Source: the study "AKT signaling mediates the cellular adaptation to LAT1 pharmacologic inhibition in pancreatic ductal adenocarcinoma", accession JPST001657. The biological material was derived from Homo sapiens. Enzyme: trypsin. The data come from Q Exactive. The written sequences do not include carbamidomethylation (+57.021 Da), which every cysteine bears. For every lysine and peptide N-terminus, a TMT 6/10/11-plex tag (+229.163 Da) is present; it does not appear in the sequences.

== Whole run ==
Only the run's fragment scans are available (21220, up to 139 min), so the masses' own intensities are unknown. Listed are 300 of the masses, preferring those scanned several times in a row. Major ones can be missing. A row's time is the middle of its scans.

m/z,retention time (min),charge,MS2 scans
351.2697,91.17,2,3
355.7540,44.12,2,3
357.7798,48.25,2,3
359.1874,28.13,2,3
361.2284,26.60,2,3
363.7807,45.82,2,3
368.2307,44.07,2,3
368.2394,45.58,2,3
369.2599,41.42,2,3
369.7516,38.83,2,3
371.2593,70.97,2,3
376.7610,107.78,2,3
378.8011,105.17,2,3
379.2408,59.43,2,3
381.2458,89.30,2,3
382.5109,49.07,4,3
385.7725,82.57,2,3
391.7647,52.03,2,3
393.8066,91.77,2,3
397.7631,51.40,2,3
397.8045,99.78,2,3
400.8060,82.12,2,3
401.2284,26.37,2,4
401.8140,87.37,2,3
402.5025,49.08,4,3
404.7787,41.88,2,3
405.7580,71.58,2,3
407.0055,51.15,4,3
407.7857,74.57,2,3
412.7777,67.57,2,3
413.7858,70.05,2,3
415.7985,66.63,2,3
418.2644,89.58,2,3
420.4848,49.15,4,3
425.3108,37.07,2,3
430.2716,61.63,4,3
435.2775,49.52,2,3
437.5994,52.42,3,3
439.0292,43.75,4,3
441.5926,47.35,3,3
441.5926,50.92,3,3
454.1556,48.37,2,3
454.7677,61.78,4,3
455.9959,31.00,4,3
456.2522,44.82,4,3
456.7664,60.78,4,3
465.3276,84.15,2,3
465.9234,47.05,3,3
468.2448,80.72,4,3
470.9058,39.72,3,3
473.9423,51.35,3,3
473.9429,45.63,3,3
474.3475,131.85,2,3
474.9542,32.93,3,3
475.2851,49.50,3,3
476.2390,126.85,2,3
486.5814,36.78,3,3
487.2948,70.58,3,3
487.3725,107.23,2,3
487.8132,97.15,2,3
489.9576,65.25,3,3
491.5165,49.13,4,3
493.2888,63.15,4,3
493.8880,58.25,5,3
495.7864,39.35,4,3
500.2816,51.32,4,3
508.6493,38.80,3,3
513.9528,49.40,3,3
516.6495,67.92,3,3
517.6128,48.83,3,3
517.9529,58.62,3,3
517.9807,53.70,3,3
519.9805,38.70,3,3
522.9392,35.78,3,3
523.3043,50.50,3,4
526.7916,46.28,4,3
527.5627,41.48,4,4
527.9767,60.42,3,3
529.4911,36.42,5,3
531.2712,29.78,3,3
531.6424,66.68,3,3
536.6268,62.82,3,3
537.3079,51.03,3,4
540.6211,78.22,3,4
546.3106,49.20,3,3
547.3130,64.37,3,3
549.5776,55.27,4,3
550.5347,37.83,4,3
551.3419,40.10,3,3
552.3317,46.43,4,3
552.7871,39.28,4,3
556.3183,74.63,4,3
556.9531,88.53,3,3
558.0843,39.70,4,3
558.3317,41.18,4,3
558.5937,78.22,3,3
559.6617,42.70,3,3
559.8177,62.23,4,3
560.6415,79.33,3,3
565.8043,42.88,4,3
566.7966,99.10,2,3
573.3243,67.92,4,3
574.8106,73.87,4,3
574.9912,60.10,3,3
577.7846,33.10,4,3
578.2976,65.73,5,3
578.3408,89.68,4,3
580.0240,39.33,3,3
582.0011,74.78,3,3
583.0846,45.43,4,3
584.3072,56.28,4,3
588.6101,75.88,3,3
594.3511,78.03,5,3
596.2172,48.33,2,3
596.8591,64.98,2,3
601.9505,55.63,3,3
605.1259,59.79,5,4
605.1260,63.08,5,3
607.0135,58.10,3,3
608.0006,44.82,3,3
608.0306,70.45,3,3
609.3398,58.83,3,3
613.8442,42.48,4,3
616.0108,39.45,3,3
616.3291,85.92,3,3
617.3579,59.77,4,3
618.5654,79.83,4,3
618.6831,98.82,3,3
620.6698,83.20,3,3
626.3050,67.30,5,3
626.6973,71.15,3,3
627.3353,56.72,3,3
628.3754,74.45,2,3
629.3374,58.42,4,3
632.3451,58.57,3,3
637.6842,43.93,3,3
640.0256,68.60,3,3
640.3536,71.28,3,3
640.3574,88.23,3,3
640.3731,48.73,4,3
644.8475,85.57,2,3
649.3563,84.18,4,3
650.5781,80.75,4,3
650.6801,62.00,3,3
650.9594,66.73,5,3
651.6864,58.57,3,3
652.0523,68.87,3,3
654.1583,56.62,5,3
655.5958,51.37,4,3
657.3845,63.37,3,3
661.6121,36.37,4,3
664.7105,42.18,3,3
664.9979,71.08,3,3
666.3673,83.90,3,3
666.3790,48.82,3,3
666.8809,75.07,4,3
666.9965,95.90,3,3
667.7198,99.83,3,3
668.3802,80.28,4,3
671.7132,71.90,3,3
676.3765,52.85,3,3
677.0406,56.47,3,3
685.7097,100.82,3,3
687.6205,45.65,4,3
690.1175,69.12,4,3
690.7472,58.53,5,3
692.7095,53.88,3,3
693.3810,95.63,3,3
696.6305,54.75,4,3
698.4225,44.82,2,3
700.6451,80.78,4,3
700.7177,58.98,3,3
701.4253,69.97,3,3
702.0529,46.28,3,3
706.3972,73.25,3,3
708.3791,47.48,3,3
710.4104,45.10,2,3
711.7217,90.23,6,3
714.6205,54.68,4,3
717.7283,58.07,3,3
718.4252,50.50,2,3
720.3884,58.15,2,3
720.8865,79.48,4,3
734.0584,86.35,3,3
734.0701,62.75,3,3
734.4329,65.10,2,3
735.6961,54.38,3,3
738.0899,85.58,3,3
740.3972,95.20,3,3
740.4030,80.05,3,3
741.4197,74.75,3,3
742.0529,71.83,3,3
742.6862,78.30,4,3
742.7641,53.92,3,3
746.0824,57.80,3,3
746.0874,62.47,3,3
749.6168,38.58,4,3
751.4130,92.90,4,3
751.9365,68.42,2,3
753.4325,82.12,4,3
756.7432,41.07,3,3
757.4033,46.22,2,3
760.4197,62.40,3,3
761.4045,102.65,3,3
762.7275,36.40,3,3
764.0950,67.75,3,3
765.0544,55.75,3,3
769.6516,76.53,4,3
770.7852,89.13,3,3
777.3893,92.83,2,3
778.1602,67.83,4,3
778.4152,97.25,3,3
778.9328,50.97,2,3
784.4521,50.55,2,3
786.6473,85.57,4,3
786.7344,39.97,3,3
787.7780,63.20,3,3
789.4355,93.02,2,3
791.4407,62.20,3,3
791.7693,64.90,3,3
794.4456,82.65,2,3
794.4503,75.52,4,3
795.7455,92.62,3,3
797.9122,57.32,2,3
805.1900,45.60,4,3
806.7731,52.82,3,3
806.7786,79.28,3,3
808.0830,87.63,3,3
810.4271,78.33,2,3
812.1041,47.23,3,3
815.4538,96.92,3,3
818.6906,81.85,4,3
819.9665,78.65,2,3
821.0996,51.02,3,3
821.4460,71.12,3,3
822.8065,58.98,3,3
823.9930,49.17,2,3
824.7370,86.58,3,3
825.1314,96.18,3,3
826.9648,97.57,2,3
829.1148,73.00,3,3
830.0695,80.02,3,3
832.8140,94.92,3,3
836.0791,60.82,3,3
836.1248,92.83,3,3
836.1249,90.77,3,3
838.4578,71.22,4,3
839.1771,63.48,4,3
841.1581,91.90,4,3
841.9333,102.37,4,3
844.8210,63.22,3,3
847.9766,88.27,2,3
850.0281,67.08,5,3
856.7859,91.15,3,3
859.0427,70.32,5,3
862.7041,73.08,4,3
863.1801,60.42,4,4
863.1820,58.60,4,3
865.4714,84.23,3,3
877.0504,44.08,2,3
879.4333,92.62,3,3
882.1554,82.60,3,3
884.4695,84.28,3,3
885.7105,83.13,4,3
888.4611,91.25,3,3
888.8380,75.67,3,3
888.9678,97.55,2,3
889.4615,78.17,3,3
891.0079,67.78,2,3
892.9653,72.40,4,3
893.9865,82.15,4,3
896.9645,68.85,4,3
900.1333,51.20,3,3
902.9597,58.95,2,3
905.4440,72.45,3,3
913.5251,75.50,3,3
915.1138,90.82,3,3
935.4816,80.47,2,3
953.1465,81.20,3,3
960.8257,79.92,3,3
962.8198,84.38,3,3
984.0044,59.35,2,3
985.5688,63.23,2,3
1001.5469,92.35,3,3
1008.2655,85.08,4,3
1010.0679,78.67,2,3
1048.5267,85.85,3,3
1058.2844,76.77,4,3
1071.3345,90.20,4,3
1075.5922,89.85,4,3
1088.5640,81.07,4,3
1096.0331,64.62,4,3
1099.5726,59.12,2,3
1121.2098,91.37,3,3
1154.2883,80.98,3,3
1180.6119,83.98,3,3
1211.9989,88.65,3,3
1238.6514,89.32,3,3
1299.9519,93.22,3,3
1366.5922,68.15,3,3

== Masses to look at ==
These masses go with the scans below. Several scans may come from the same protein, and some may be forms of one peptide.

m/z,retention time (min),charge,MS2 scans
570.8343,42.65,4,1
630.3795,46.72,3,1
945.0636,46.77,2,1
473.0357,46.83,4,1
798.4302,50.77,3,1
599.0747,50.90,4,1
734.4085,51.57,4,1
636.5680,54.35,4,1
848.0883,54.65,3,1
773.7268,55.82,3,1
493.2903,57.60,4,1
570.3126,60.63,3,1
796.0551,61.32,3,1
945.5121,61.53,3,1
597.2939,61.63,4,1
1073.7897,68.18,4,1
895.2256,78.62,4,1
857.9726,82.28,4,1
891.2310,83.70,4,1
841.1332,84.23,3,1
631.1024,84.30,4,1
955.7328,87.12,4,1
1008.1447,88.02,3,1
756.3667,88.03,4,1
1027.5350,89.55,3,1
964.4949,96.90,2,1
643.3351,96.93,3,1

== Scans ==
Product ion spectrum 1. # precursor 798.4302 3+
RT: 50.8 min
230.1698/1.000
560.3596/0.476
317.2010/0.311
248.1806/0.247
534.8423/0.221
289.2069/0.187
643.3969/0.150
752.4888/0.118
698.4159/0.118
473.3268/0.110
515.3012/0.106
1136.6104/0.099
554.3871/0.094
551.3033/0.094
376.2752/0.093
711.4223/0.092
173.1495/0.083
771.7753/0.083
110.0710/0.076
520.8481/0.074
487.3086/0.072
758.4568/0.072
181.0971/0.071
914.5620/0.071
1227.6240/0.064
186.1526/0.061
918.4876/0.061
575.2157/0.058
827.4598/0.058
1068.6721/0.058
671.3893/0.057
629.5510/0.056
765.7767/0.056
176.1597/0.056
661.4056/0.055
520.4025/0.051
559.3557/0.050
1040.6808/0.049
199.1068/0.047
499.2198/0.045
Fragment ions: [(376.2752, "y1"), (560.3596, "y3"), (661.4056, "y4"), (918.4876, "y6"), (317.2010, "b1"), (515.3012, "b3"), (711.4223, "b5"), (1068.6721, "b6"), (534.8423, "b6(2+)"), (643.3969, "y4-H2O"), (1227.6240, "y9-H3PO4"), (289.2069, "a1"), (487.3086, "a3"), (1040.6808, "a6"), (181.0971, "internal PT-H2O"), (199.1068, "internal PT"), (554.3871, "internal PVK"), (752.4888, "internal PTPVK"), (230.1698, "cleaved tag")]
Putative peptide: SPTPVKPT[+79.9663]EPCTPSK (tentative); or SPTPVKPTEPCT[+79.9663]PSK (speculative)
From: BCL-6 corepressor-like protein 1 (BCORL1, Q5H9F3)

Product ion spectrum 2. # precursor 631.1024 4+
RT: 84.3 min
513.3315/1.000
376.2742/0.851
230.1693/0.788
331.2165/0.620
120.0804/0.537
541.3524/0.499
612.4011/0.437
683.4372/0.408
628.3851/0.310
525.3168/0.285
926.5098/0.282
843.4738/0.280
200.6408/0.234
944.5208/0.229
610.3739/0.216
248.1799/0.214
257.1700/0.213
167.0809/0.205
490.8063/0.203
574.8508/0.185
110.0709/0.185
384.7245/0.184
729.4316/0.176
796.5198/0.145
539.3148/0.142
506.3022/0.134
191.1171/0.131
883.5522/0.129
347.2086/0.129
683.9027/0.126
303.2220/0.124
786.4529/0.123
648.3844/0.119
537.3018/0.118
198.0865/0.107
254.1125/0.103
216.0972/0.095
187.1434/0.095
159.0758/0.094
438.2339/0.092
Fragment ions: [(376.2742, "y1"), (513.3315, "y2"), (257.1700, "y2(2+)"), (612.4011, "y3"), (683.4372, "y4"), (796.5198, "y5"), (883.5522, "y6"), (490.8063, "y7(2+)"), (331.2165, "b1"), (541.3524, "b3"), (628.3851, "b4"), (729.4316, "b5"), (786.4529, "b6"), (843.4738, "b7"), (944.5208, "b8"), (525.3168, "y8-H3PO4(2+)"), (574.8508, "y9-H3PO4(2+)"), (648.3844, "y10-H3PO4(2+)"), (683.9027, "y11-H3PO4(2+)"), (610.3739, "b4-H2O"), (926.5098, "b8-H2O"), (303.2220, "a1"), (159.0758, "internal TG"), (198.0865, "internal TGG-H2O"), (216.0972, "internal TGG"), (110.0709, "imm H"), (120.0804, "imm F"), (230.1693, "cleaved tag")]
Putative peptide: TPLSTGGTLAFVS[+79.9663]PSLAVHK (firm)
From: Transcriptional repressor p66-alpha (GATAD2A, Q86YP4)

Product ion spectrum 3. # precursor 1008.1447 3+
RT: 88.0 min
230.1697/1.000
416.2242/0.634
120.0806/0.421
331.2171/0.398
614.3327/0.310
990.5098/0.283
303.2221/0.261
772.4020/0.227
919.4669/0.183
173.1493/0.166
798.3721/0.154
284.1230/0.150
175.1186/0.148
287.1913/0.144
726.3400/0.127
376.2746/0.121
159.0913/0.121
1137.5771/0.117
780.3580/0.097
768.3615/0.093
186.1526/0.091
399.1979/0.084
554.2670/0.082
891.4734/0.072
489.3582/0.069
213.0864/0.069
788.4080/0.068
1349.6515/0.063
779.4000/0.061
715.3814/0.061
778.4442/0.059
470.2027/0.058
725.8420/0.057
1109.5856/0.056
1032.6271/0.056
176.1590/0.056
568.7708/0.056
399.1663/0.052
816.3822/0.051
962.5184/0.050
Fragment ions: [(175.1186, "y1"), (416.2242, "y4"), (331.2171, "b1"), (614.3327, "b4"), (715.3814, "b5"), (772.4020, "b6"), (919.4669, "b7"), (990.5098, "b8"), (1137.5771, "b9"), (1349.6515, "b11"), (399.1979, "y4-NH3"), (798.3721, "y8-H3PO4"), (788.4080, "y12-H3PO4(2+)"), (303.2221, "a1"), (891.4734, "a7"), (962.5184, "a8"), (1109.5856, "a9"), (213.0864, "internal PD"), (284.1230, "internal PAD"), (399.1663, "internal PDW"), (470.2027, "internal PDWA"), (778.4442, "internal WAYK"), (120.0806, "imm F"), (159.0913, "imm W"), (230.1697, "cleaved tag")]
Putative peptide: TPADTGFAFPDWAYKPESS[+79.9663]PGSR (fair); or TPADTGFAFPDWAYKPES[+79.9663]SPGSR (speculative)
From: ETS domain-containing transcription factor ERF (ERF, P50548)

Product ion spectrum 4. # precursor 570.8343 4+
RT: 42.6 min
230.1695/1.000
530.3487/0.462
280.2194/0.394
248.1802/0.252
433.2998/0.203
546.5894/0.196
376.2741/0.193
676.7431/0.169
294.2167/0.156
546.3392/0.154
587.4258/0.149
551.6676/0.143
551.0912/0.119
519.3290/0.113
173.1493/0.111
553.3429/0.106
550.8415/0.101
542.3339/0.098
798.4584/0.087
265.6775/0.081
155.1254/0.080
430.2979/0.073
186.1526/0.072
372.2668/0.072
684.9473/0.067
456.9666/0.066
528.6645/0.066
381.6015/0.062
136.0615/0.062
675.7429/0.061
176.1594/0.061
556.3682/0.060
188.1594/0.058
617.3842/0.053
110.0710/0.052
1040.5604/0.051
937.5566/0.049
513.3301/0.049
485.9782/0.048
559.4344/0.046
Fragment ions: [(376.2741, "y1"), (433.2998, "y2"), (530.3487, "y3"), (265.6775, "y3(2+)"), (617.3842, "y4"), (587.4258, "b1"), (294.2167, "b1(2+)"), (381.6015, "b4(3+)"), (684.9473, "b6(2+)"), (456.9666, "b6(3+)"), (513.3301, "y3-NH3"), (1040.5604, "y8-H3PO4"), (798.4584, "y11-H3PO4(2+)"), (559.4344, "a1"), (546.3392, "p-H3PO4(4+)"), (556.3682, "internal PTK"), (230.1695, "cleaved tag"), (546.5894, "p-H3PO4(4+) M+1")]
Putative peptide: KPTKPES[+79.9663]QSPGK (fair); or KPTKPESQS[+79.9663]PGK (speculative)
From: BCL-6 corepressor-like protein 1 (BCORL1, Q5H9F3)

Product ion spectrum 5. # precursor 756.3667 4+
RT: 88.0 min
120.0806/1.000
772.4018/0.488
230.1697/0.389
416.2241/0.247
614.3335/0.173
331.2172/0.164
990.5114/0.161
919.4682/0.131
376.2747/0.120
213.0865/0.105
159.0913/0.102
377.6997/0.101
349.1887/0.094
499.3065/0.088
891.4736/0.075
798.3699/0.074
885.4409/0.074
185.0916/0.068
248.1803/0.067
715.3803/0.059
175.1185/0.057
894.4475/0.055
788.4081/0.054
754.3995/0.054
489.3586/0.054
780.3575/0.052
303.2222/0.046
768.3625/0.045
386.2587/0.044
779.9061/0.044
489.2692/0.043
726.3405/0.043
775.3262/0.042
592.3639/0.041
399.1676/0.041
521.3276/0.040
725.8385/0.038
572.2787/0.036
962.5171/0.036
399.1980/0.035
Fragment ions: [(175.1185, "y1"), (416.2241, "y4"), (331.2172, "b1"), (499.3065, "b3"), (614.3335, "b4"), (715.3803, "b5"), (772.4018, "b6"), (919.4682, "b7"), (990.5114, "b8"), (399.1980, "y4-NH3"), (572.2787, "y6-H3PO4"), (798.3699, "y8-H3PO4"), (788.4081, "y12-H3PO4(2+)"), (894.4475, "y14-H3PO4(2+)"), (303.2222, "a1"), (891.4736, "a7"), (962.5171, "a8"), (185.0916, "internal PD-CO"), (213.0865, "internal PD"), (399.1676, "internal PDW"), (521.3276, "internal YK"), (592.3639, "internal AYK"), (120.0806, "imm F"), (159.0913, "imm W"), (230.1697, "cleaved tag")]
Putative peptide: TPADTGFAFPDWAYKPESS[+79.9663]PGSR (fair); or TPADTGFAFPDWAYKPES[+79.9663]SPGSR (speculative)
From: ETS domain-containing transcription factor ERF (ERF, P50548)

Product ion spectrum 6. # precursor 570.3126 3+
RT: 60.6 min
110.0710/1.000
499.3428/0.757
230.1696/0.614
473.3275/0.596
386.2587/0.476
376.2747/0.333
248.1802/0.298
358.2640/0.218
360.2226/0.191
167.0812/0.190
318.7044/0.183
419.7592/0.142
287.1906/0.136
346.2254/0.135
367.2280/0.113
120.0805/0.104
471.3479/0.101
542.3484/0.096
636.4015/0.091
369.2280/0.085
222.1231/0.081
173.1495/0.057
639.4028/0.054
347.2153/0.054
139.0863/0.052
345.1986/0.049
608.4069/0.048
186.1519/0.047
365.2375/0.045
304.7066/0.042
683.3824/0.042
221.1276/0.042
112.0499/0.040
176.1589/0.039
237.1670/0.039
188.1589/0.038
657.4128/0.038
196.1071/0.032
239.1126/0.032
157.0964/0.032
Fragment ions: [(376.2747, "y1"), (473.3275, "y2"), (237.1670, "y2(2+)"), (657.4128, "y4"), (287.1906, "b1"), (386.2587, "b2"), (499.3428, "b3"), (636.4015, "b4"), (318.7044, "b4(2+)"), (369.2280, "b5(2+)"), (542.3484, "y3-H2O"), (639.4028, "y4-H2O"), (360.2226, "b5-H2O(2+)"), (358.2640, "a2"), (471.3479, "a3"), (608.4069, "a4"), (239.1126, "internal HT"), (110.0710, "imm H"), (120.0805, "imm F"), (230.1696, "cleaved tag")]
Putative peptide: GVLHTFS[+79.9663]PSPK as its M+1 isotope (tentative); or GVLHT[+79.9663]FSPSPK as its M+1 isotope (speculative); or GVLHTFSPS[+79.9663]PK as its M+1 isotope (speculative)
From: Transcriptional repressor p66-alpha (GATAD2A, Q86YP4)

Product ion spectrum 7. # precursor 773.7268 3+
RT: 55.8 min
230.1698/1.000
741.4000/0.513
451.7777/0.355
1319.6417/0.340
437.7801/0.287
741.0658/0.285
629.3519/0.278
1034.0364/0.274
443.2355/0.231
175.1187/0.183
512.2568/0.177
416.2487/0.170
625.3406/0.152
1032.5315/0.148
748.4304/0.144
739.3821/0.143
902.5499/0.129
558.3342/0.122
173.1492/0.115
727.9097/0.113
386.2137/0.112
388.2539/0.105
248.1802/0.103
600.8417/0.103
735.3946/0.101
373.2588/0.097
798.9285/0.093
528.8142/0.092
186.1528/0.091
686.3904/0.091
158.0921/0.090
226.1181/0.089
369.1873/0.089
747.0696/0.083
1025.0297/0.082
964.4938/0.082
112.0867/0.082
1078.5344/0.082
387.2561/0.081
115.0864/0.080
Fragment ions: [(175.1187, "y1"), (386.2137, "y4"), (443.2355, "y5"), (416.2487, "b1"), (387.2561, "b2(2+)"), (902.5499, "b3"), (451.7777, "b3(2+)"), (528.8142, "b5(2+)"), (600.8417, "b7(2+)"), (629.3519, "b8(2+)"), (798.9285, "b11(2+)"), (158.0921, "y1-NH3"), (369.1873, "y4-NH3"), (512.2568, "y6-H3PO4"), (625.3406, "y7-H3PO4"), (739.3821, "y8-H3PO4"), (964.4938, "y10-H3PO4"), (1078.5344, "y12-H3PO4"), (1319.6417, "y15-H3PO4"), (388.2539, "a1"), (741.0658, "p-H3PO4(3+)"), (226.1181, "internal PQ"), (112.0867, "imm R-NH3"), (230.1698, "cleaved tag"), (741.4000, "p-H3PO4(3+) M+1")]
Putative peptide: WKEPGSGGPQNLS[+79.9663]GPGGR (firm)
From: Nonsense-mediated mRNA decay factor SMG9 (SMG9, Q9H0W8)

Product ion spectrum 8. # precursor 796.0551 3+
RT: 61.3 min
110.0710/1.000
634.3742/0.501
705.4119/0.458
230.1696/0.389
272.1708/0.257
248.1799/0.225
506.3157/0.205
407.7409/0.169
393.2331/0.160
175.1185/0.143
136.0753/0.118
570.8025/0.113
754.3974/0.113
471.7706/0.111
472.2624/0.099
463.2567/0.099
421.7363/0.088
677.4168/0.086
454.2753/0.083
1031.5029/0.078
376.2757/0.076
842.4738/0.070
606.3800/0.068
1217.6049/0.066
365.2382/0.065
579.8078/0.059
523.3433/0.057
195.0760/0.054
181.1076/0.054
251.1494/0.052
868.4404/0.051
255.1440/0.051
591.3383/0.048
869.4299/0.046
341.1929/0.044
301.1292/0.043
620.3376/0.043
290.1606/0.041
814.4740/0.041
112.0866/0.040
Fragment ions: [(175.1185, "y1"), (272.1708, "y2"), (393.2331, "b1"), (506.3157, "b2"), (634.3742, "b3"), (705.4119, "b4"), (842.4738, "b5"), (421.7363, "b5(2+)"), (472.2624, "b6(2+)"), (579.8078, "b8(2+)"), (255.1440, "y2-NH3"), (341.1929, "y3-H3PO4"), (454.2753, "y4-H3PO4"), (591.3383, "y5-H3PO4"), (754.3974, "y6-H3PO4"), (868.4404, "y7-H3PO4"), (1031.5029, "y8-H3PO4"), (1217.6049, "y10-H3PO4"), (463.2567, "b6-H2O(2+)"), (570.8025, "b8-H2O(2+)"), (620.3376, "b9-H2O(2+)"), (365.2382, "a1"), (606.3800, "a3"), (677.4168, "a4"), (814.4740, "a5"), (251.1494, "internal HL"), (301.1292, "internal YH"), (110.0710, "imm H"), (112.0866, "imm R-NH3"), (136.0753, "imm Y"), (230.1696, "cleaved tag")]
Putative peptide: YLQAHTQSVYNYHLS[+79.9663]PR (firm)
From: ETS domain-containing transcription factor ERF (ERF, P50548)

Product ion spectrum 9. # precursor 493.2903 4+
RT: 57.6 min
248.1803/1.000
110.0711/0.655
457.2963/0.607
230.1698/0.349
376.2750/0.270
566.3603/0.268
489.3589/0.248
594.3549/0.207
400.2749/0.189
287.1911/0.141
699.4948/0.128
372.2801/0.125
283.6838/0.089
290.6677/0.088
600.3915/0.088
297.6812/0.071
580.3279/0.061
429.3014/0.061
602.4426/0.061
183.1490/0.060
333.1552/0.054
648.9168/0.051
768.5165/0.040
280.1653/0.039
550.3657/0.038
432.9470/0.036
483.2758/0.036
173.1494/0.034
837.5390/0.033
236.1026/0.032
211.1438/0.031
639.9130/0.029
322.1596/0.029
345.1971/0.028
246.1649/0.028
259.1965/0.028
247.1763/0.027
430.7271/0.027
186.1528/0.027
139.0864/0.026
Fragment ions: none
Putative peptide: not identified

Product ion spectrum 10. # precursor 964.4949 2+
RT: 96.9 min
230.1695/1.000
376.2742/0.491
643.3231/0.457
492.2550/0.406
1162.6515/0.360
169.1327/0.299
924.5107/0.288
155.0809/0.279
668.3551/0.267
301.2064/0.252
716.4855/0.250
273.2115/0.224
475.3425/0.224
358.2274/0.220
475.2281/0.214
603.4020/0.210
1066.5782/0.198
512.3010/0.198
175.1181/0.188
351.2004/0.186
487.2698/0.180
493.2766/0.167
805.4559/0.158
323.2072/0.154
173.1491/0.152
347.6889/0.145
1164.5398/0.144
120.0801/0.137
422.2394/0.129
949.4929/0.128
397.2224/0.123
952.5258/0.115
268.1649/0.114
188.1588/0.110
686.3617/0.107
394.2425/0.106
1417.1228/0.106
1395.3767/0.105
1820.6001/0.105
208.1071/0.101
Fragment ions: [(175.1181, "y1"), (492.2550, "y4"), (805.4559, "y7"), (952.5258, "y8"), (1162.6515, "y10"), (301.2064, "b1"), (358.2274, "b2"), (512.3010, "b4"), (475.2281, "y4-NH3"), (668.3551, "b6-H3PO4"), (273.2115, "a1"), (268.1649, "internal LPG"), (120.0801, "imm F"), (230.1695, "cleaved tag")]
Putative peptide: AGPGSS[+79.9663]PLFSLLPGYR (fair); or AGPGS[+79.9663]SPLFSLLPGYR (speculative)
From: Nonsense-mediated mRNA decay factor SMG9 (SMG9, Q9H0W8)

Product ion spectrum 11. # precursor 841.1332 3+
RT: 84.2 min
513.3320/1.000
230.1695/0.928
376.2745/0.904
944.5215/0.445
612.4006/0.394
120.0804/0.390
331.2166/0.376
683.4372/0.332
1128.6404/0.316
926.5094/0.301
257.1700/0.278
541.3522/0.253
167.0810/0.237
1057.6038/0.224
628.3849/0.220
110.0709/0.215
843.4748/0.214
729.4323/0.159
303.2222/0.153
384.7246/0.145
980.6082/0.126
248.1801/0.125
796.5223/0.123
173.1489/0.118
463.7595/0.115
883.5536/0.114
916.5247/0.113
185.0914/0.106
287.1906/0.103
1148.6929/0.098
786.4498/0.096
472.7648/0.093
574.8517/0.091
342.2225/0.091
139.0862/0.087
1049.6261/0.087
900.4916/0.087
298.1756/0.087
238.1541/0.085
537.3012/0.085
Same neutral mass as scan 2, in a different charge state and at about the same time. Shared peaks include scan 2's b8, y1, y2, y2(2+), y3, y4, y5 and y6.
Fragment ions: [(376.2745, "y1"), (513.3320, "y2"), (257.1700, "y2(2+)"), (612.4006, "y3"), (683.4372, "y4"), (342.2225, "y4(2+)"), (796.5223, "y5"), (883.5536, "y6"), (980.6082, "y7"), (331.2166, "b1"), (541.3522, "b3"), (628.3849, "b4"), (729.4323, "b5"), (786.4498, "b6"), (843.4748, "b7"), (944.5215, "b8"), (1057.6038, "b9"), (1128.6404, "b10"), (1049.6261, "y8-H3PO4"), (1148.6929, "y9-H3PO4"), (574.8517, "y9-H3PO4(2+)"), (926.5094, "b8-H2O"), (303.2222, "a1"), (916.5247, "a8"), (167.0810, "internal PS-H2O"), (185.0914, "internal PS"), (298.1756, "internal PLS"), (110.0709, "imm H"), (120.0804, "imm F"), (230.1695, "cleaved tag")]
Putative peptide: TPLSTGGTLAFVS[+79.9663]PSLAVHK (firm)
From: Transcriptional repressor p66-alpha (GATAD2A, Q86YP4)

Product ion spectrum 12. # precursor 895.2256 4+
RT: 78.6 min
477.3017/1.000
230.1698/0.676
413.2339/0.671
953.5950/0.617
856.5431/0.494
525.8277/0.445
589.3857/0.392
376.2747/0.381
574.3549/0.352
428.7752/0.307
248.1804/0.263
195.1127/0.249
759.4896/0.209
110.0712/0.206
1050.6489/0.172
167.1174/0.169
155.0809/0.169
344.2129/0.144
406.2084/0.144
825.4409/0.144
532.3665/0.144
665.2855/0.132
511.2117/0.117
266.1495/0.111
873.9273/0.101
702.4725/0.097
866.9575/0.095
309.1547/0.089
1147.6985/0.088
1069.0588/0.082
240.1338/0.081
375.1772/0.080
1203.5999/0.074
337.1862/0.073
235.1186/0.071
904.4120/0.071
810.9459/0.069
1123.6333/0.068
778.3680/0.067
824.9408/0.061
Fragment ions: [(376.2747, "y1"), (532.3665, "y3"), (589.3857, "y4"), (702.4725, "y5"), (759.4896, "y6"), (856.5431, "y7"), (428.7752, "y7(2+)"), (953.5950, "y8"), (477.3017, "y8(2+)"), (1050.6489, "y9"), (525.8277, "y9(2+)"), (1147.6985, "y10"), (574.3549, "y10(2+)"), (344.2129, "b1"), (511.2117, "b2"), (665.2855, "b4"), (778.3680, "b5"), (873.9273, "b15(2+)"), (413.2339, "b2-H3PO4"), (904.4120, "b7-H2O"), (1123.6333, "b10-H3PO4"), (1203.5999, "b10-H2O"), (824.9408, "b15-H3PO4(2+)"), (155.0809, "internal PG"), (167.1174, "internal PP-CO"), (195.1127, "internal PP"), (235.1186, "internal PH"), (240.1338, "internal PAA"), (266.1495, "internal PPA"), (337.1862, "internal PPAA"), (110.0712, "imm H"), (230.1698, "cleaved tag"), (825.4409, "b15-H3PO4(2+) M+1")]
Putative peptide: NS[+79.9663]PGLGSLVSPHGPHM[+15.9949]PPAASIPPPPGLGGVK as its M+1 isotope (good)
From: RING finger protein 214 (RNF214, Q8ND24)

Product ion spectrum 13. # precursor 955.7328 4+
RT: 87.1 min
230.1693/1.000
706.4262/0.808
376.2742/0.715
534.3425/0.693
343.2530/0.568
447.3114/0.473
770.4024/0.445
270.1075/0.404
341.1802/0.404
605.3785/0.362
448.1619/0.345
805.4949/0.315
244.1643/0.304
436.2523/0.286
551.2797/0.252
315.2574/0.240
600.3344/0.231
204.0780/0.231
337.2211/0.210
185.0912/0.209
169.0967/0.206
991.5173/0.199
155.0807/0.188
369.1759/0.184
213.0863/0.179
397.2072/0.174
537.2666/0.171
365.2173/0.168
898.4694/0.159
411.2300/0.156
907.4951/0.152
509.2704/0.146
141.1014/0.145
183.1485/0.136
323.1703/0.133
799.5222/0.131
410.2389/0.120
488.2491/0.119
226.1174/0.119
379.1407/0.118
Fragment ions: [(376.2742, "y1"), (447.3114, "y2"), (534.3425, "y3"), (605.3785, "y4"), (706.4262, "y5"), (805.4949, "y6"), (343.2530, "b1"), (600.3344, "b3"), (770.4024, "b5-H3PO4"), (315.2574, "a1"), (141.1014, "internal PA-CO"), (155.0807, "internal PG"), (169.0967, "internal PA"), (185.0912, "internal PS"), (213.0863, "internal PD"), (226.1174, "internal QP"), (270.1075, "internal PDG"), (365.2173, "internal PGPL"), (369.1759, "internal PDGV"), (397.2072, "internal PLAD"), (436.2523, "internal PGPLA"), (537.2666, "internal PAPDGV"), (551.2797, "internal PGPLAD"), (230.1693, "cleaved tag")]
Putative peptide: LPCTS[+79.9663]PSGSTTTQPAPDGVPGPLADTSLVTASAK (tentative); or LPCT[+79.9663]SPSGSTTTQPAPDGVPGPLADTSLVTASAK (speculative)
From: BCL-6 corepressor-like protein 1 (BCORL1, Q5H9F3), if the peptide is right

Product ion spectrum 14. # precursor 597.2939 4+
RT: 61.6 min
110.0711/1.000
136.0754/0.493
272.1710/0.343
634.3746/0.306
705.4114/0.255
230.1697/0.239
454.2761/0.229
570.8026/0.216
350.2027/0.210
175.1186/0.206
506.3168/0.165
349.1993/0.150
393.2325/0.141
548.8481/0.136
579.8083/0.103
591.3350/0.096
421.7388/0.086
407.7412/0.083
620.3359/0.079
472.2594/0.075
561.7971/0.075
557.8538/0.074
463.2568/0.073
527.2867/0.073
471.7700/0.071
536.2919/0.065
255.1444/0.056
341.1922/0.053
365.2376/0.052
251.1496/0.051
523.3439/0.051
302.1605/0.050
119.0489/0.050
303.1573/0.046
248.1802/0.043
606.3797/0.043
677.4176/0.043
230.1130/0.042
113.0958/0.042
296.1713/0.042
Same neutral mass as scan 8, in a different charge state and at about the same time. Shared peaks include that scan's b2, b3, b4, b5(2+), b6(2+), b8(2+), y1 and y2.
Fragment ions: [(175.1186, "y1"), (272.1710, "y2"), (393.2325, "b1"), (506.3168, "b2"), (634.3746, "b3"), (705.4114, "b4"), (421.7388, "b5(2+)"), (472.2594, "b6(2+)"), (536.2919, "b7(2+)"), (579.8083, "b8(2+)"), (255.1444, "y2-NH3"), (341.1922, "y3-H3PO4"), (454.2761, "y4-H3PO4"), (591.3350, "y5-H3PO4"), (296.1713, "y5-H3PO4(2+)"), (463.2568, "b6-H2O(2+)"), (527.2867, "b7-H2O(2+)"), (570.8026, "b8-H2O(2+)"), (620.3359, "b9-H2O(2+)"), (365.2376, "a1"), (606.3797, "a3"), (677.4176, "a4"), (230.1130, "internal TQ"), (251.1496, "internal HL"), (110.0711, "imm H"), (136.0754, "imm Y"), (230.1697, "cleaved tag")]
Putative peptide: YLQAHTQSVYNYHLS[+79.9663]PR (firm)
From: ETS domain-containing transcription factor ERF (ERF, P50548)

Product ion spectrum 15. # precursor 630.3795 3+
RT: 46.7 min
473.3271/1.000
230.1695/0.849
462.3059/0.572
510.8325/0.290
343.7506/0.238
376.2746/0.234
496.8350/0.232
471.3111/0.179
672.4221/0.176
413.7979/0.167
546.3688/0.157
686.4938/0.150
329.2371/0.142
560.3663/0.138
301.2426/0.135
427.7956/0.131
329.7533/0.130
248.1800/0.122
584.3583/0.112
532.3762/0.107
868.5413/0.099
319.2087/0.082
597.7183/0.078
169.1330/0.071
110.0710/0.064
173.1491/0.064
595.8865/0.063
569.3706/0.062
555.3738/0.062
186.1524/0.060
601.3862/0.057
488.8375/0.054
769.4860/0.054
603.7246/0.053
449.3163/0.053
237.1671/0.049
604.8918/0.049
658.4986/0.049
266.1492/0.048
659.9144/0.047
Fragment ions: [(376.2746, "y1"), (473.3271, "y2"), (237.1671, "y2(2+)"), (601.3862, "y3"), (672.4221, "y4"), (868.5413, "y6"), (329.2371, "b1"), (686.4938, "b2"), (343.7506, "b2(2+)"), (427.7956, "b4(2+)"), (584.3583, "y3-NH3"), (462.3059, "b5-H3PO4(2+)"), (510.8325, "b6-H3PO4(2+)"), (560.3663, "b7-H3PO4(2+)"), (595.8865, "b8-H3PO4(2+)"), (659.9144, "b9-H3PO4(2+)"), (301.2426, "a1"), (658.4986, "a2"), (597.7183, "p-H3PO4(3+)"), (230.1695, "cleaved tag")]
Putative peptide: VKPAS[+79.9663]PVAQPK (firm)
From: RNA-binding protein 33 (RBM33, Q96EV2)

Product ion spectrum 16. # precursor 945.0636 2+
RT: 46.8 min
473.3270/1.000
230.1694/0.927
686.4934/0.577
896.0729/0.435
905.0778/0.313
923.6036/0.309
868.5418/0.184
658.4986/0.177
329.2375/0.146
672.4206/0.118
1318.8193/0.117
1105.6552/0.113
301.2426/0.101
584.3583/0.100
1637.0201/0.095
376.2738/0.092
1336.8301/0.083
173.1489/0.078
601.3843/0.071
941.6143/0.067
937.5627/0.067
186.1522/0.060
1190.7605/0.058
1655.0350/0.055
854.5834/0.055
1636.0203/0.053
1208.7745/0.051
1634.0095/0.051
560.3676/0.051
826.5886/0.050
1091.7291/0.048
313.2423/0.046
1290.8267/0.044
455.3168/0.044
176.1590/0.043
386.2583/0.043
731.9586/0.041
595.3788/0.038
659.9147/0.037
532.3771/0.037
The same neutral mass as scan 15, at another charge and at about the same time. Shared peaks include scan 15's b1, b2, y1, y2, y3, y4 and y6.
Fragment ions: [(376.2738, "y1"), (473.3270, "y2"), (601.3843, "y3"), (672.4206, "y4"), (868.5418, "y6"), (329.2375, "b1"), (686.4934, "b2"), (854.5834, "b4"), (455.3168, "y2-H2O"), (584.3583, "y3-NH3"), (937.5627, "y7-H3PO4"), (1105.6552, "y9-H3PO4"), (731.9586, "y10-H3PO4(2+)"), (923.6036, "b5-H3PO4"), (560.3676, "b7-H3PO4(2+)"), (1190.7605, "b8-H3PO4"), (1318.8193, "b9-H3PO4"), (659.9147, "b9-H3PO4(2+)"), (301.2426, "a1"), (658.4986, "a2"), (826.5886, "a4"), (896.0729, "p-H3PO4(2+)"), (230.1694, "cleaved tag")]
Putative peptide: VKPAS[+79.9663]PVAQPK (firm)
From: RNA-binding protein 33 (RBM33, Q96EV2)

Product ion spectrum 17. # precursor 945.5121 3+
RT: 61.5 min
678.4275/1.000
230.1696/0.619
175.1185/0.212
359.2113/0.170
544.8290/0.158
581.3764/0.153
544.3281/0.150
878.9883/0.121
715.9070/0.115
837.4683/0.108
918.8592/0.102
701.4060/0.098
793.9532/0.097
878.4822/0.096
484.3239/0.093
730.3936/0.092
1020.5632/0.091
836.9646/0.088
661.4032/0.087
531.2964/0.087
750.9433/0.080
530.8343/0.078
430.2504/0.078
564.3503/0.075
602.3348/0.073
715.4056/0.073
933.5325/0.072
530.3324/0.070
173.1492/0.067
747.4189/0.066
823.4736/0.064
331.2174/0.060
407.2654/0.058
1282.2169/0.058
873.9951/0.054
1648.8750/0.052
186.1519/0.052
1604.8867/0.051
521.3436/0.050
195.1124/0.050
Fragment ions: [(175.1185, "y1"), (484.3239, "y4"), (581.3764, "y5"), (678.4275, "y6"), (359.2113, "b1"), (430.2504, "b2"), (531.2964, "b3"), (602.3348, "b4"), (730.3936, "b5"), (544.3281, "b6(2+)"), (715.4056, "b10(2+)"), (836.9646, "b13(2+)"), (564.3503, "y5-NH3"), (661.4032, "y6-NH3"), (878.4822, "b14-H3PO4(2+)"), (331.2174, "a1"), (195.1124, "internal PP"), (407.2654, "internal PPLV"), (230.1696, "cleaved tag"), (544.8290, "b6(2+) M+1"), (715.9070, "b10(2+) M+1"), (837.4683, "b13(2+) M+1"), (878.9883, "b14-H3PO4(2+) M+1")]
Putative peptide: EATAQKPTGSVGST[+79.9663]VTTPPPLVR as its M+2 isotope (tentative); or EATAQKPTGSVGSTVTT[+79.9663]PPPLVR as its M+2 isotope (speculative); or EATAQKPTGSVGS[+79.9663]TVTTPPPLVR as its M+2 isotope (speculative); or EATAQKPTGSVGSTVT[+79.9663]TPPPLVR as its M+2 isotope (speculative)
From: Transcriptional repressor p66-alpha (GATAD2A, Q86YP4)

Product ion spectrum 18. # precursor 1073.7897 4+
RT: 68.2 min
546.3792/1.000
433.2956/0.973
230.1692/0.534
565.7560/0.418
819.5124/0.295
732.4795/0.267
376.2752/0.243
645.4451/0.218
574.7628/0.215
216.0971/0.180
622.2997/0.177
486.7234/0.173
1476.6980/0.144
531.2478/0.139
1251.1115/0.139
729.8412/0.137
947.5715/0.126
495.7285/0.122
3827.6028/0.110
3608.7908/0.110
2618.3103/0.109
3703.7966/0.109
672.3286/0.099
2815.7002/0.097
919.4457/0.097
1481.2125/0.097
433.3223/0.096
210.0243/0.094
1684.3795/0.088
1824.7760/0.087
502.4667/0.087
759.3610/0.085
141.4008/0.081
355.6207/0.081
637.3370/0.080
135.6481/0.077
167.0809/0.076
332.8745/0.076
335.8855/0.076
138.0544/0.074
Fragment ions: [(376.2752, "y1"), (433.2956, "y2"), (546.3792, "y3"), (645.4451, "y4"), (732.4795, "y5"), (819.5124, "y6"), (947.5715, "y7"), (672.3286, "b4"), (759.3610, "b5"), (495.7285, "b8(2+)"), (531.2478, "b9(2+)"), (486.7234, "b8-H2O(2+)"), (565.7560, "b10-H3PO4(2+)"), (622.2997, "b11-H3PO4(2+)"), (729.8412, "b13-H3PO4(2+)"), (1251.1115, "b21-H3PO4(2+)"), (216.0971, "internal SQ"), (230.1692, "cleaved tag")]
Putative peptide: MSHSSSGSAS[+79.9663]LSQVSPGKETDQTETVSVQSSVLGK as its M+2 isotope (speculative); or MSHSSSGSASLSQVS[+79.9663]PGKETDQTETVSVQSSVLGK as its M+2 isotope (speculative); or MSHSSSGSASLSQVS[+79.9663]PGKETDQ[+0.9840]TETVSVQSSVLGK as its M+1 isotope (speculative); or MSHSSSGSASLS[+79.9663]QVSPGKETDQTETVSVQSSVLGK as its M+2 isotope (speculative)
From: Transcription factor SPT20 homolog (SUPT20H, Q8NEM7), if the peptide is right

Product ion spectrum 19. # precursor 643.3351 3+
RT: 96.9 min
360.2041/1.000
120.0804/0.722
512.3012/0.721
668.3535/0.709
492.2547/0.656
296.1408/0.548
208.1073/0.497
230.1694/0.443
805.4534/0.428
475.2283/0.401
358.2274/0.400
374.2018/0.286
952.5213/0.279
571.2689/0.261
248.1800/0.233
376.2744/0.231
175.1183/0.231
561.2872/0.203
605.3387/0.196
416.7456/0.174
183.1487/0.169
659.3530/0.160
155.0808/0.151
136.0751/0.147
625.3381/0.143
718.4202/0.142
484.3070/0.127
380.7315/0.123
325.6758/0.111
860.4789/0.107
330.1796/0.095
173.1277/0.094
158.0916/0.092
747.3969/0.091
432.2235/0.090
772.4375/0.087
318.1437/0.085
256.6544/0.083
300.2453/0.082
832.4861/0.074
Fragment ions: [(175.1183, "y1"), (492.2547, "y4"), (605.3387, "y5"), (718.4202, "y6"), (805.4534, "y7"), (952.5213, "y8"), (358.2274, "b2"), (512.3012, "b4"), (158.0916, "y1-NH3"), (475.2283, "y4-NH3"), (668.3535, "b6-H3PO4"), (484.3070, "a4"), (155.0808, "internal GP"), (318.1437, "internal PGY"), (120.0804, "imm F"), (136.0751, "imm Y"), (230.1694, "cleaved tag")]
Putative peptide: AGPGSS[+79.9663]PLFSLLPGYR (fair); or AGPGS[+79.9663]SPLFSLLPGYR (speculative)
From: Nonsense-mediated mRNA decay factor SMG9 (SMG9, Q9H0W8)

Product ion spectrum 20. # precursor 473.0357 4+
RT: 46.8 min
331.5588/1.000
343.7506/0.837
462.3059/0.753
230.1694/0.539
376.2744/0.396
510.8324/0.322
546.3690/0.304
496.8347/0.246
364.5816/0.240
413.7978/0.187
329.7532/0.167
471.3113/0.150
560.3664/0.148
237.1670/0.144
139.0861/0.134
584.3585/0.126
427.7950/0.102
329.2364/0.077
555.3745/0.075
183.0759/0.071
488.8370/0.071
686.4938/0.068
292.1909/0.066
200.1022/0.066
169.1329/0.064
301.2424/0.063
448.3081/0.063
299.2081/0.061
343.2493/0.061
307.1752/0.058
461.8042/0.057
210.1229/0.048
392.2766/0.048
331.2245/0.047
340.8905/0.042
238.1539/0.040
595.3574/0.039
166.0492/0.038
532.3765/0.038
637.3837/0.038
Same neutral mass as scan 16, in a different charge state and at about the same time. Recurring here: scan 16's b1, b2 and y1.
Fragment ions: [(376.2744, "y1"), (237.1670, "y2(2+)"), (329.2364, "b1"), (686.4938, "b2"), (343.7506, "b2(2+)"), (392.2766, "b3(2+)"), (427.7950, "b4(2+)"), (584.3585, "y3-NH3"), (462.3059, "b5-H3PO4(2+)"), (510.8324, "b6-H3PO4(2+)"), (560.3664, "b7-H3PO4(2+)"), (301.2424, "a1"), (200.1022, "internal AQ"), (230.1694, "cleaved tag")]
Putative peptide: VKPAS[+79.9663]PVAQPK (firm)
From: RNA-binding protein 33 (RBM33, Q96EV2)

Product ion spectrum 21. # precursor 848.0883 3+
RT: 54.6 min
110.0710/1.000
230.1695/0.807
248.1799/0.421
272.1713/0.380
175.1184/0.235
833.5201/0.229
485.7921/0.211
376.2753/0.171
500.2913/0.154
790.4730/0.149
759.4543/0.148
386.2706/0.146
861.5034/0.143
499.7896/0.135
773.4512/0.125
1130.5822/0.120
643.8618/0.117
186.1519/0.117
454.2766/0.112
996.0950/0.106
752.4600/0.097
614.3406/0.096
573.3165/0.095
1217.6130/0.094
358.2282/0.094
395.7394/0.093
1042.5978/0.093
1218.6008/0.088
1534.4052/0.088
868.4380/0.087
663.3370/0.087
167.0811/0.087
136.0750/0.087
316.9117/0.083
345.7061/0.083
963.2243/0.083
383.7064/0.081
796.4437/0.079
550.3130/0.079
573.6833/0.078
Against scan 14, this peptide measures about 156.10 Da heavier. The peaks in common include that scan's y1 and y2. Shifted by that mass, divided by the ion's charge: that scan's b3 to 790.4730 (b4 here), b4 to 861.5034 (b5 here), b5(2+) to 499.7896 (b6(2+) here), b6(2+) to 550.3130 (b7(2+) here), b7(2+) to 614.3406 (b8(2+) here).
Fragment ions: [(175.1184, "y1"), (272.1713, "y2"), (386.2706, "b1"), (790.4730, "b4"), (395.7394, "b4(2+)"), (861.5034, "b5"), (499.7896, "b6(2+)"), (550.3130, "b7(2+)"), (614.3406, "b8(2+)"), (454.2766, "y4-H3PO4"), (868.4380, "y7-H3PO4"), (1130.5822, "y9-H3PO4"), (1217.6130, "y10-H3PO4"), (773.4512, "b4-NH3"), (833.5201, "a5"), (110.0710, "imm H"), (136.0750, "imm Y"), (230.1695, "cleaved tag"), (500.2913, "b6(2+) M+1")]
Putative peptide: RYLQAHTQSVYNYHLS[+79.9663]PR (firm)
From: ETS domain-containing transcription factor ERF (ERF, P50548)

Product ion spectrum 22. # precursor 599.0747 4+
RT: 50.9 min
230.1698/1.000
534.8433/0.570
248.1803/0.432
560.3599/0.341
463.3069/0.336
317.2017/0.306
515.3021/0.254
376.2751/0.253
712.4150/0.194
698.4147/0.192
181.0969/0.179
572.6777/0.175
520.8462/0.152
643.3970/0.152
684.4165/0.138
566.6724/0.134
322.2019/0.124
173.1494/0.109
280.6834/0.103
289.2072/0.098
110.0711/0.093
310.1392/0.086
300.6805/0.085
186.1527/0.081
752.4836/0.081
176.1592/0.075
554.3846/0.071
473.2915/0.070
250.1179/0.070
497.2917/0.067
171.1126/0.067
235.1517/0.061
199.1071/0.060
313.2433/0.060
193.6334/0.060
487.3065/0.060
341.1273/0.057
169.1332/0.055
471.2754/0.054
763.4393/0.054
Fragment ions: [(376.2751, "y1"), (463.3069, "y2"), (560.3599, "y3"), (280.6834, "y3(2+)"), (317.2017, "b1"), (515.3021, "b3"), (534.8433, "b6(2+)"), (698.4147, "b9(2+)"), (643.3970, "y4-H3PO4"), (322.2019, "y4-H3PO4(2+)"), (497.2917, "b3-H2O"), (289.2072, "a1"), (487.3065, "a3"), (171.1126, "internal PT-CO"), (181.0969, "internal PT-H2O"), (199.1071, "internal PT"), (554.3846, "internal PVK"), (752.4836, "internal PTPVK"), (230.1698, "cleaved tag")]
Putative peptide: SPTPVKPTEPCT[+79.9663]PSK (firm)
From: BCL-6 corepressor-like protein 1 (BCORL1, Q5H9F3)

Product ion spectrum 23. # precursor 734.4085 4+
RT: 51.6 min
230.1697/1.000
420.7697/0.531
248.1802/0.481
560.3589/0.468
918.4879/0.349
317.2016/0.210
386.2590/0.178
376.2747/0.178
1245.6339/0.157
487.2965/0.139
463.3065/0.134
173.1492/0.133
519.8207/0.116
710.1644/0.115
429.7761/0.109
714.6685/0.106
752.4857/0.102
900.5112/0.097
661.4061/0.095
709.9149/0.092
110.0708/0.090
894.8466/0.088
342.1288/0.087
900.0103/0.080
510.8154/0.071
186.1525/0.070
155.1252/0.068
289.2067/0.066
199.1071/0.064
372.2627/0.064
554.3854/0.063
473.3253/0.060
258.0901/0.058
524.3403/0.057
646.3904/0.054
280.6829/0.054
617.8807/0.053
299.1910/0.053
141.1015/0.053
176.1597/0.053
Compared with scan 22, the neutral mass is about 541.34 Da heavier. The peaks in common include scan 22's b1, y1, y2, y3 and y3(2+).
Fragment ions: [(376.2747, "y1"), (463.3065, "y2"), (560.3589, "y3"), (280.6829, "y3(2+)"), (661.4061, "y4"), (918.4879, "y6"), (1245.6339, "y9"), (900.0103, "y12(2+)"), (317.2016, "b1"), (386.2590, "b3(2+)"), (420.7697, "b4-H3PO4(2+)"), (519.8207, "b6-H3PO4(2+)"), (617.8807, "b8-H3PO4(2+)"), (289.2067, "a1"), (709.9149, "p-H3PO4(4+)"), (199.1071, "internal PT"), (258.0901, "internal PC"), (554.3854, "internal PVK"), (752.4857, "internal PTPVK"), (230.1697, "cleaved tag"), (710.1644, "p-H3PO4(4+) M+1"), (900.5112, "y12(2+) M+1")]
Putative peptide: SPKS[+79.9663]PTPVKPTEPCTPSK (fair); or SPKSPT[+79.9663]PVKPTEPCTPSK (speculative)
From: BCL-6 corepressor-like protein 1 (BCORL1, Q5H9F3)

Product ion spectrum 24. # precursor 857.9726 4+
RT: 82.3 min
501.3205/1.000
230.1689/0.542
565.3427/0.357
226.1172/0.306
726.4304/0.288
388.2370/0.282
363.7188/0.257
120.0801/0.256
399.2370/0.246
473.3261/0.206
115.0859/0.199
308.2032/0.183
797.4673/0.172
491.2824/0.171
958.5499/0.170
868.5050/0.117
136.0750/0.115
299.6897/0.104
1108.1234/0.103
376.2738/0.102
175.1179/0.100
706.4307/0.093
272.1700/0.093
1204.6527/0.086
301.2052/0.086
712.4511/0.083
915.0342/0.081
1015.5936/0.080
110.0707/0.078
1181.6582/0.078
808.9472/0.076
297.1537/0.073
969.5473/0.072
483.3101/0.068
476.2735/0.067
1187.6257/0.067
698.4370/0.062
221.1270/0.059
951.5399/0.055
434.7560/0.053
Fragment ions: [(175.1179, "y1"), (272.1700, "y2"), (565.3427, "y5"), (491.2824, "y8(2+)"), (301.2052, "b1"), (388.2370, "b2"), (501.3205, "b3"), (726.4304, "b5"), (797.4673, "b6"), (868.5050, "b7"), (969.5473, "b8"), (1204.6527, "y11-H3PO4"), (915.0342, "y15-H3PO4(2+)"), (958.5499, "y16-H3PO4(2+)"), (1108.1234, "y19-H3PO4(2+)"), (1181.6582, "y20-H3PO4(2+)"), (483.3101, "b3-H2O"), (951.5399, "b8-H2O"), (473.3261, "a3"), (698.4370, "a5"), (226.1172, "internal PQ"), (297.1537, "internal PQA"), (120.0801, "imm F"), (136.0750, "imm Y"), (230.1689, "cleaved tag")]
Putative peptide: ASLPQAATFGELSGPLKPGS[+79.9663]PYRPPVPR (good)
From: Genetic suppressor element 1 (GSE1, Q14687)

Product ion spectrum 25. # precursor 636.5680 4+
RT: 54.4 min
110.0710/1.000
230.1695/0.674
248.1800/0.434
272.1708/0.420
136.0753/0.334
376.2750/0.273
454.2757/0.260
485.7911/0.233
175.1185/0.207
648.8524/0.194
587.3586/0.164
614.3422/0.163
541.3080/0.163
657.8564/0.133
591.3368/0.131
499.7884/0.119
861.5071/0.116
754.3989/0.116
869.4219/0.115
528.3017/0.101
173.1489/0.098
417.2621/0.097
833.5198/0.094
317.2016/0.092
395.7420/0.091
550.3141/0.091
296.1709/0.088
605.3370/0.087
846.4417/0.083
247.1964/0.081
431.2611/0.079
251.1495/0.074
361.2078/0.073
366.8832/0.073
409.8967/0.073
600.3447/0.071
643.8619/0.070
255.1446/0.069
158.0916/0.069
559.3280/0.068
Against scan 21, the neutral mass is about 1.00 Da heavier. Recurring here: that scan's b4(2+), b5, b6(2+), b7(2+), b8(2+), y1 and y2.
Fragment ions: [(175.1185, "y1"), (272.1708, "y2"), (395.7420, "b4(2+)"), (861.5071, "b5"), (431.2611, "b5(2+)"), (499.7884, "b6(2+)"), (550.3141, "b7(2+)"), (614.3422, "b8(2+)"), (409.8967, "b8(3+)"), (657.8564, "b9(2+)"), (846.4417, "b12(2+)"), (158.0916, "y1-NH3"), (255.1446, "y2-NH3"), (454.2757, "y4-H3PO4"), (591.3368, "y5-H3PO4"), (296.1709, "y5-H3PO4(2+)"), (754.3989, "y6-H3PO4"), (869.4219, "y7-H3PO4"), (541.3080, "b7-H2O(2+)"), (605.3370, "b8-H2O(2+)"), (648.8524, "b9-H2O(2+)"), (833.5198, "a5"), (251.1495, "internal HL"), (110.0710, "imm H"), (136.0753, "imm Y"), (230.1695, "cleaved tag")]
Putative peptide: RYLQAHTQSVYN[+0.9840]YHLS[+79.9663]PR (fair); or RYLQAHTQSVYNYHLS[+79.9663]PR as its M+1 isotope (speculative)
From: ETS domain-containing transcription factor ERF (ERF, P50548)

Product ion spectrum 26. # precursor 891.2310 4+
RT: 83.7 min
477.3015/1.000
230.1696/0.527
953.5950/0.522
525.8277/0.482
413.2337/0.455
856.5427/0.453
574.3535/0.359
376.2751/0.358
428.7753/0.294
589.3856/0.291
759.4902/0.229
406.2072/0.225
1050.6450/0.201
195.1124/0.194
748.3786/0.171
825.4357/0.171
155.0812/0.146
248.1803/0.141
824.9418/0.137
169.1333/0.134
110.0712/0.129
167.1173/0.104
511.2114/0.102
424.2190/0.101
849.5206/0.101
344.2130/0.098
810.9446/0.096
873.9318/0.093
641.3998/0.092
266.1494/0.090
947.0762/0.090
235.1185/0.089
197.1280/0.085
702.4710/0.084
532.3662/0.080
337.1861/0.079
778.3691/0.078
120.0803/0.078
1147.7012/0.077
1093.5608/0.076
Fragment ions: [(376.2751, "y1"), (532.3662, "y3"), (589.3856, "y4"), (702.4710, "y5"), (759.4902, "y6"), (856.5427, "y7"), (428.7753, "y7(2+)"), (953.5950, "y8"), (477.3015, "y8(2+)"), (1050.6450, "y9"), (525.8277, "y9(2+)"), (1147.7012, "y10"), (574.3535, "y10(2+)"), (344.2130, "b1"), (511.2114, "b2"), (778.3691, "b5"), (873.9318, "b15(2+)"), (413.2337, "b2-H3PO4"), (824.9418, "b15-H3PO4(2+)"), (155.0812, "internal PG"), (167.1173, "internal PP-CO"), (195.1124, "internal PP"), (235.1185, "internal PH"), (266.1494, "internal PPA"), (337.1861, "internal PPAA"), (424.2190, "internal PPAAS"), (110.0712, "imm H"), (230.1696, "cleaved tag")]
Putative peptide: NS[+79.9663]PGLGSLVSPHGPHMPPAASIPPPPGLGGVK as its M+1 isotope (good)
From: RING finger protein 214 (RNF214, Q8ND24)

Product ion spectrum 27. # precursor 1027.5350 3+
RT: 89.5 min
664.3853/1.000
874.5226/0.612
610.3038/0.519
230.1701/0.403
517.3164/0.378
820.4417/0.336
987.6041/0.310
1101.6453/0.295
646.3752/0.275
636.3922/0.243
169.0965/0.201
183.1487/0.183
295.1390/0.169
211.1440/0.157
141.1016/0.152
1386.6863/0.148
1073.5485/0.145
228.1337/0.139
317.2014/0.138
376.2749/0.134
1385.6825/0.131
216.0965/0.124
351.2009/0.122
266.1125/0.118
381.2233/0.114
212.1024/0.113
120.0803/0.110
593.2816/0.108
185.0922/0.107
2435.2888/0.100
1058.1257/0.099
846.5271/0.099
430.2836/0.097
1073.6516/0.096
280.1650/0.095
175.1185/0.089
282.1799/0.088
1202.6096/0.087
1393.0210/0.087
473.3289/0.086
Fragment ions: [(175.1185, "y1"), (610.3038, "y6"), (820.4417, "y8"), (317.2014, "b1"), (430.2836, "b2"), (517.3164, "b3"), (664.3853, "b4"), (874.5226, "b6"), (987.6041, "b7"), (1101.6453, "b8"), (593.2816, "y6-NH3"), (1073.5485, "y11-H3PO4"), (1385.6825, "y14-H3PO4"), (646.3752, "b4-H2O"), (636.3922, "a4"), (846.5271, "a6"), (1073.6516, "a8"), (141.1016, "internal PA-CO"), (169.0965, "internal PA"), (183.1487, "internal PI-CO"), (185.0922, "internal PS"), (211.1440, "internal PI"), (212.1024, "internal NP"), (216.0965, "internal SQ"), (228.1337, "internal LN"), (282.1799, "internal PAL"), (120.0803, "imm F"), (230.1701, "cleaved tag"), (1386.6863, "y14-H3PO4 M+1")]
Putative peptide: SLSFPILNPALSQPSQPSS[+79.9663]PLPGSHGR (fair); or SLSFPILNPALSQPSQPS[+79.9663]SPLPGSHGR (speculative)
From: RING finger protein 214 (RNF214, Q8ND24)

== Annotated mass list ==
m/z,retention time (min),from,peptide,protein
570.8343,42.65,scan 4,KPTKPES[+79.9663]QSPGK (site uncertain),BCORL1
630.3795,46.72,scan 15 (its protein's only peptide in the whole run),VKPAS[+79.9663]PVAQPK,RBM33 (rests on one peptide)
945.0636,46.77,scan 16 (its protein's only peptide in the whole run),VKPAS[+79.9663]PVAQPK,RBM33 (rests on one peptide)
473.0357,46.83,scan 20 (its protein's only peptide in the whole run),VKPAS[+79.9663]PVAQPK,RBM33 (rests on one peptide)
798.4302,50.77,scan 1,SPTPVKPT[+79.9663]EPCTPSK (site uncertain),BCORL1
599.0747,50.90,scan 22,SPTPVKPTEPCT[+79.9663]PSK,BCORL1
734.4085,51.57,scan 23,SPKS[+79.9663]PTPVKPTEPCTPSK (site uncertain),BCORL1
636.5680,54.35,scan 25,RYLQAHTQSVYN[+0.9840]YHLS[+79.9663]PR (uncertain),ERF
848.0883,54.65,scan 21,RYLQAHTQSVYNYHLS[+79.9663]PR,ERF
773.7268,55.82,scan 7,WKEPGSGGPQNLS[+79.9663]GPGGR,SMG9
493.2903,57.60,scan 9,no label,-
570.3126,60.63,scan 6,GVLHTFS[+79.9663]PSPK as its M+1 isotope (site uncertain),GATAD2A
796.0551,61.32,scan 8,YLQAHTQSVYNYHLS[+79.9663]PR,ERF
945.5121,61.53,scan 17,EATAQKPTGSVGST[+79.9663]VTTPPPLVR as its M+2 isotope (site uncertain),GATAD2A
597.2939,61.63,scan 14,YLQAHTQSVYNYHLS[+79.9663]PR,ERF
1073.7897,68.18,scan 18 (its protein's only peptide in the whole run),MSHSSSGSAS[+79.9663]LSQVSPGKETDQTETVSVQSSVLGK as its M+2 isotope (only a guess),"SUPT20H, if the peptide is right (rests on one peptide)"
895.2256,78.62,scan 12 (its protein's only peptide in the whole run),NS[+79.9663]PGLGSLVSPHGPHM[+15.9949]PPAASIPPPPGLGGVK as its M+1 isotope,RNF214 (rests on one peptide)
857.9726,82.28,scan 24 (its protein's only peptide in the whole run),ASLPQAATFGELSGPLKPGS[+79.9663]PYRPPVPR,GSE1 (rests on one peptide)
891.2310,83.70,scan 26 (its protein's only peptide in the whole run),NS[+79.9663]PGLGSLVSPHGPHMPPAASIPPPPGLGGVK as its M+1 isotope,RNF214 (rests on one peptide)
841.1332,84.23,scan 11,TPLSTGGTLAFVS[+79.9663]PSLAVHK,GATAD2A
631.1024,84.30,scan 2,TPLSTGGTLAFVS[+79.9663]PSLAVHK,GATAD2A
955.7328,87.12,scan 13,LPCTS[+79.9663]PSGSTTTQPAPDGVPGPLADTSLVTASAK (uncertain),"BCORL1, if the peptide is right"
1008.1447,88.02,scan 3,TPADTGFAFPDWAYKPESS[+79.9663]PGSR (site uncertain),ERF
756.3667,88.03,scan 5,TPADTGFAFPDWAYKPESS[+79.9663]PGSR (site uncertain),ERF
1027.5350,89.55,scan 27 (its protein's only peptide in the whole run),SLSFPILNPALSQPSQPSS[+79.9663]PLPGSHGR (site uncertain),RNF214 (rests on one peptide)
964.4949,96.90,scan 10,AGPGSS[+79.9663]PLFSLLPGYR (site uncertain),SMG9
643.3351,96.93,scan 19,AGPGSS[+79.9663]PLFSLLPGYR (site uncertain),SMG9

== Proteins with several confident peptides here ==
- Scans 1, 4, 22 and 23: 3 peptides of BCL-6 corepressor-like protein 1 (BCORL1, Q5H9F3). These scans cover residues 1184-1195 and 1447-1464 of its 1785 residues. Scan 13 may belong here too.
- Scans 2, 6, 11 and 17: 3 peptides of Transcriptional repressor p66-alpha (GATAD2A, Q86YP4). These scans cover residues 173-195, 540-550 and 586-605 of its 633 residues.
- Scans 3, 5, 8, 14, 21 and 25: 3 peptides of ETS domain-containing transcription factor ERF (ERF, P50548). These scans cover residues 3-25 and 312-329 of its 548 residues.
- Scans 7, 10 and 19: 2 peptides of Nonsense-mediated mRNA decay factor SMG9 (SMG9, Q9H0W8). These scans cover residues 20-37 and 446-461 of its 520 residues.
- Scans 12, 26 and 27: 2 peptides of RING finger protein 214 (RNF214, Q8ND24). These scans cover residues 483-541 of its 703 residues.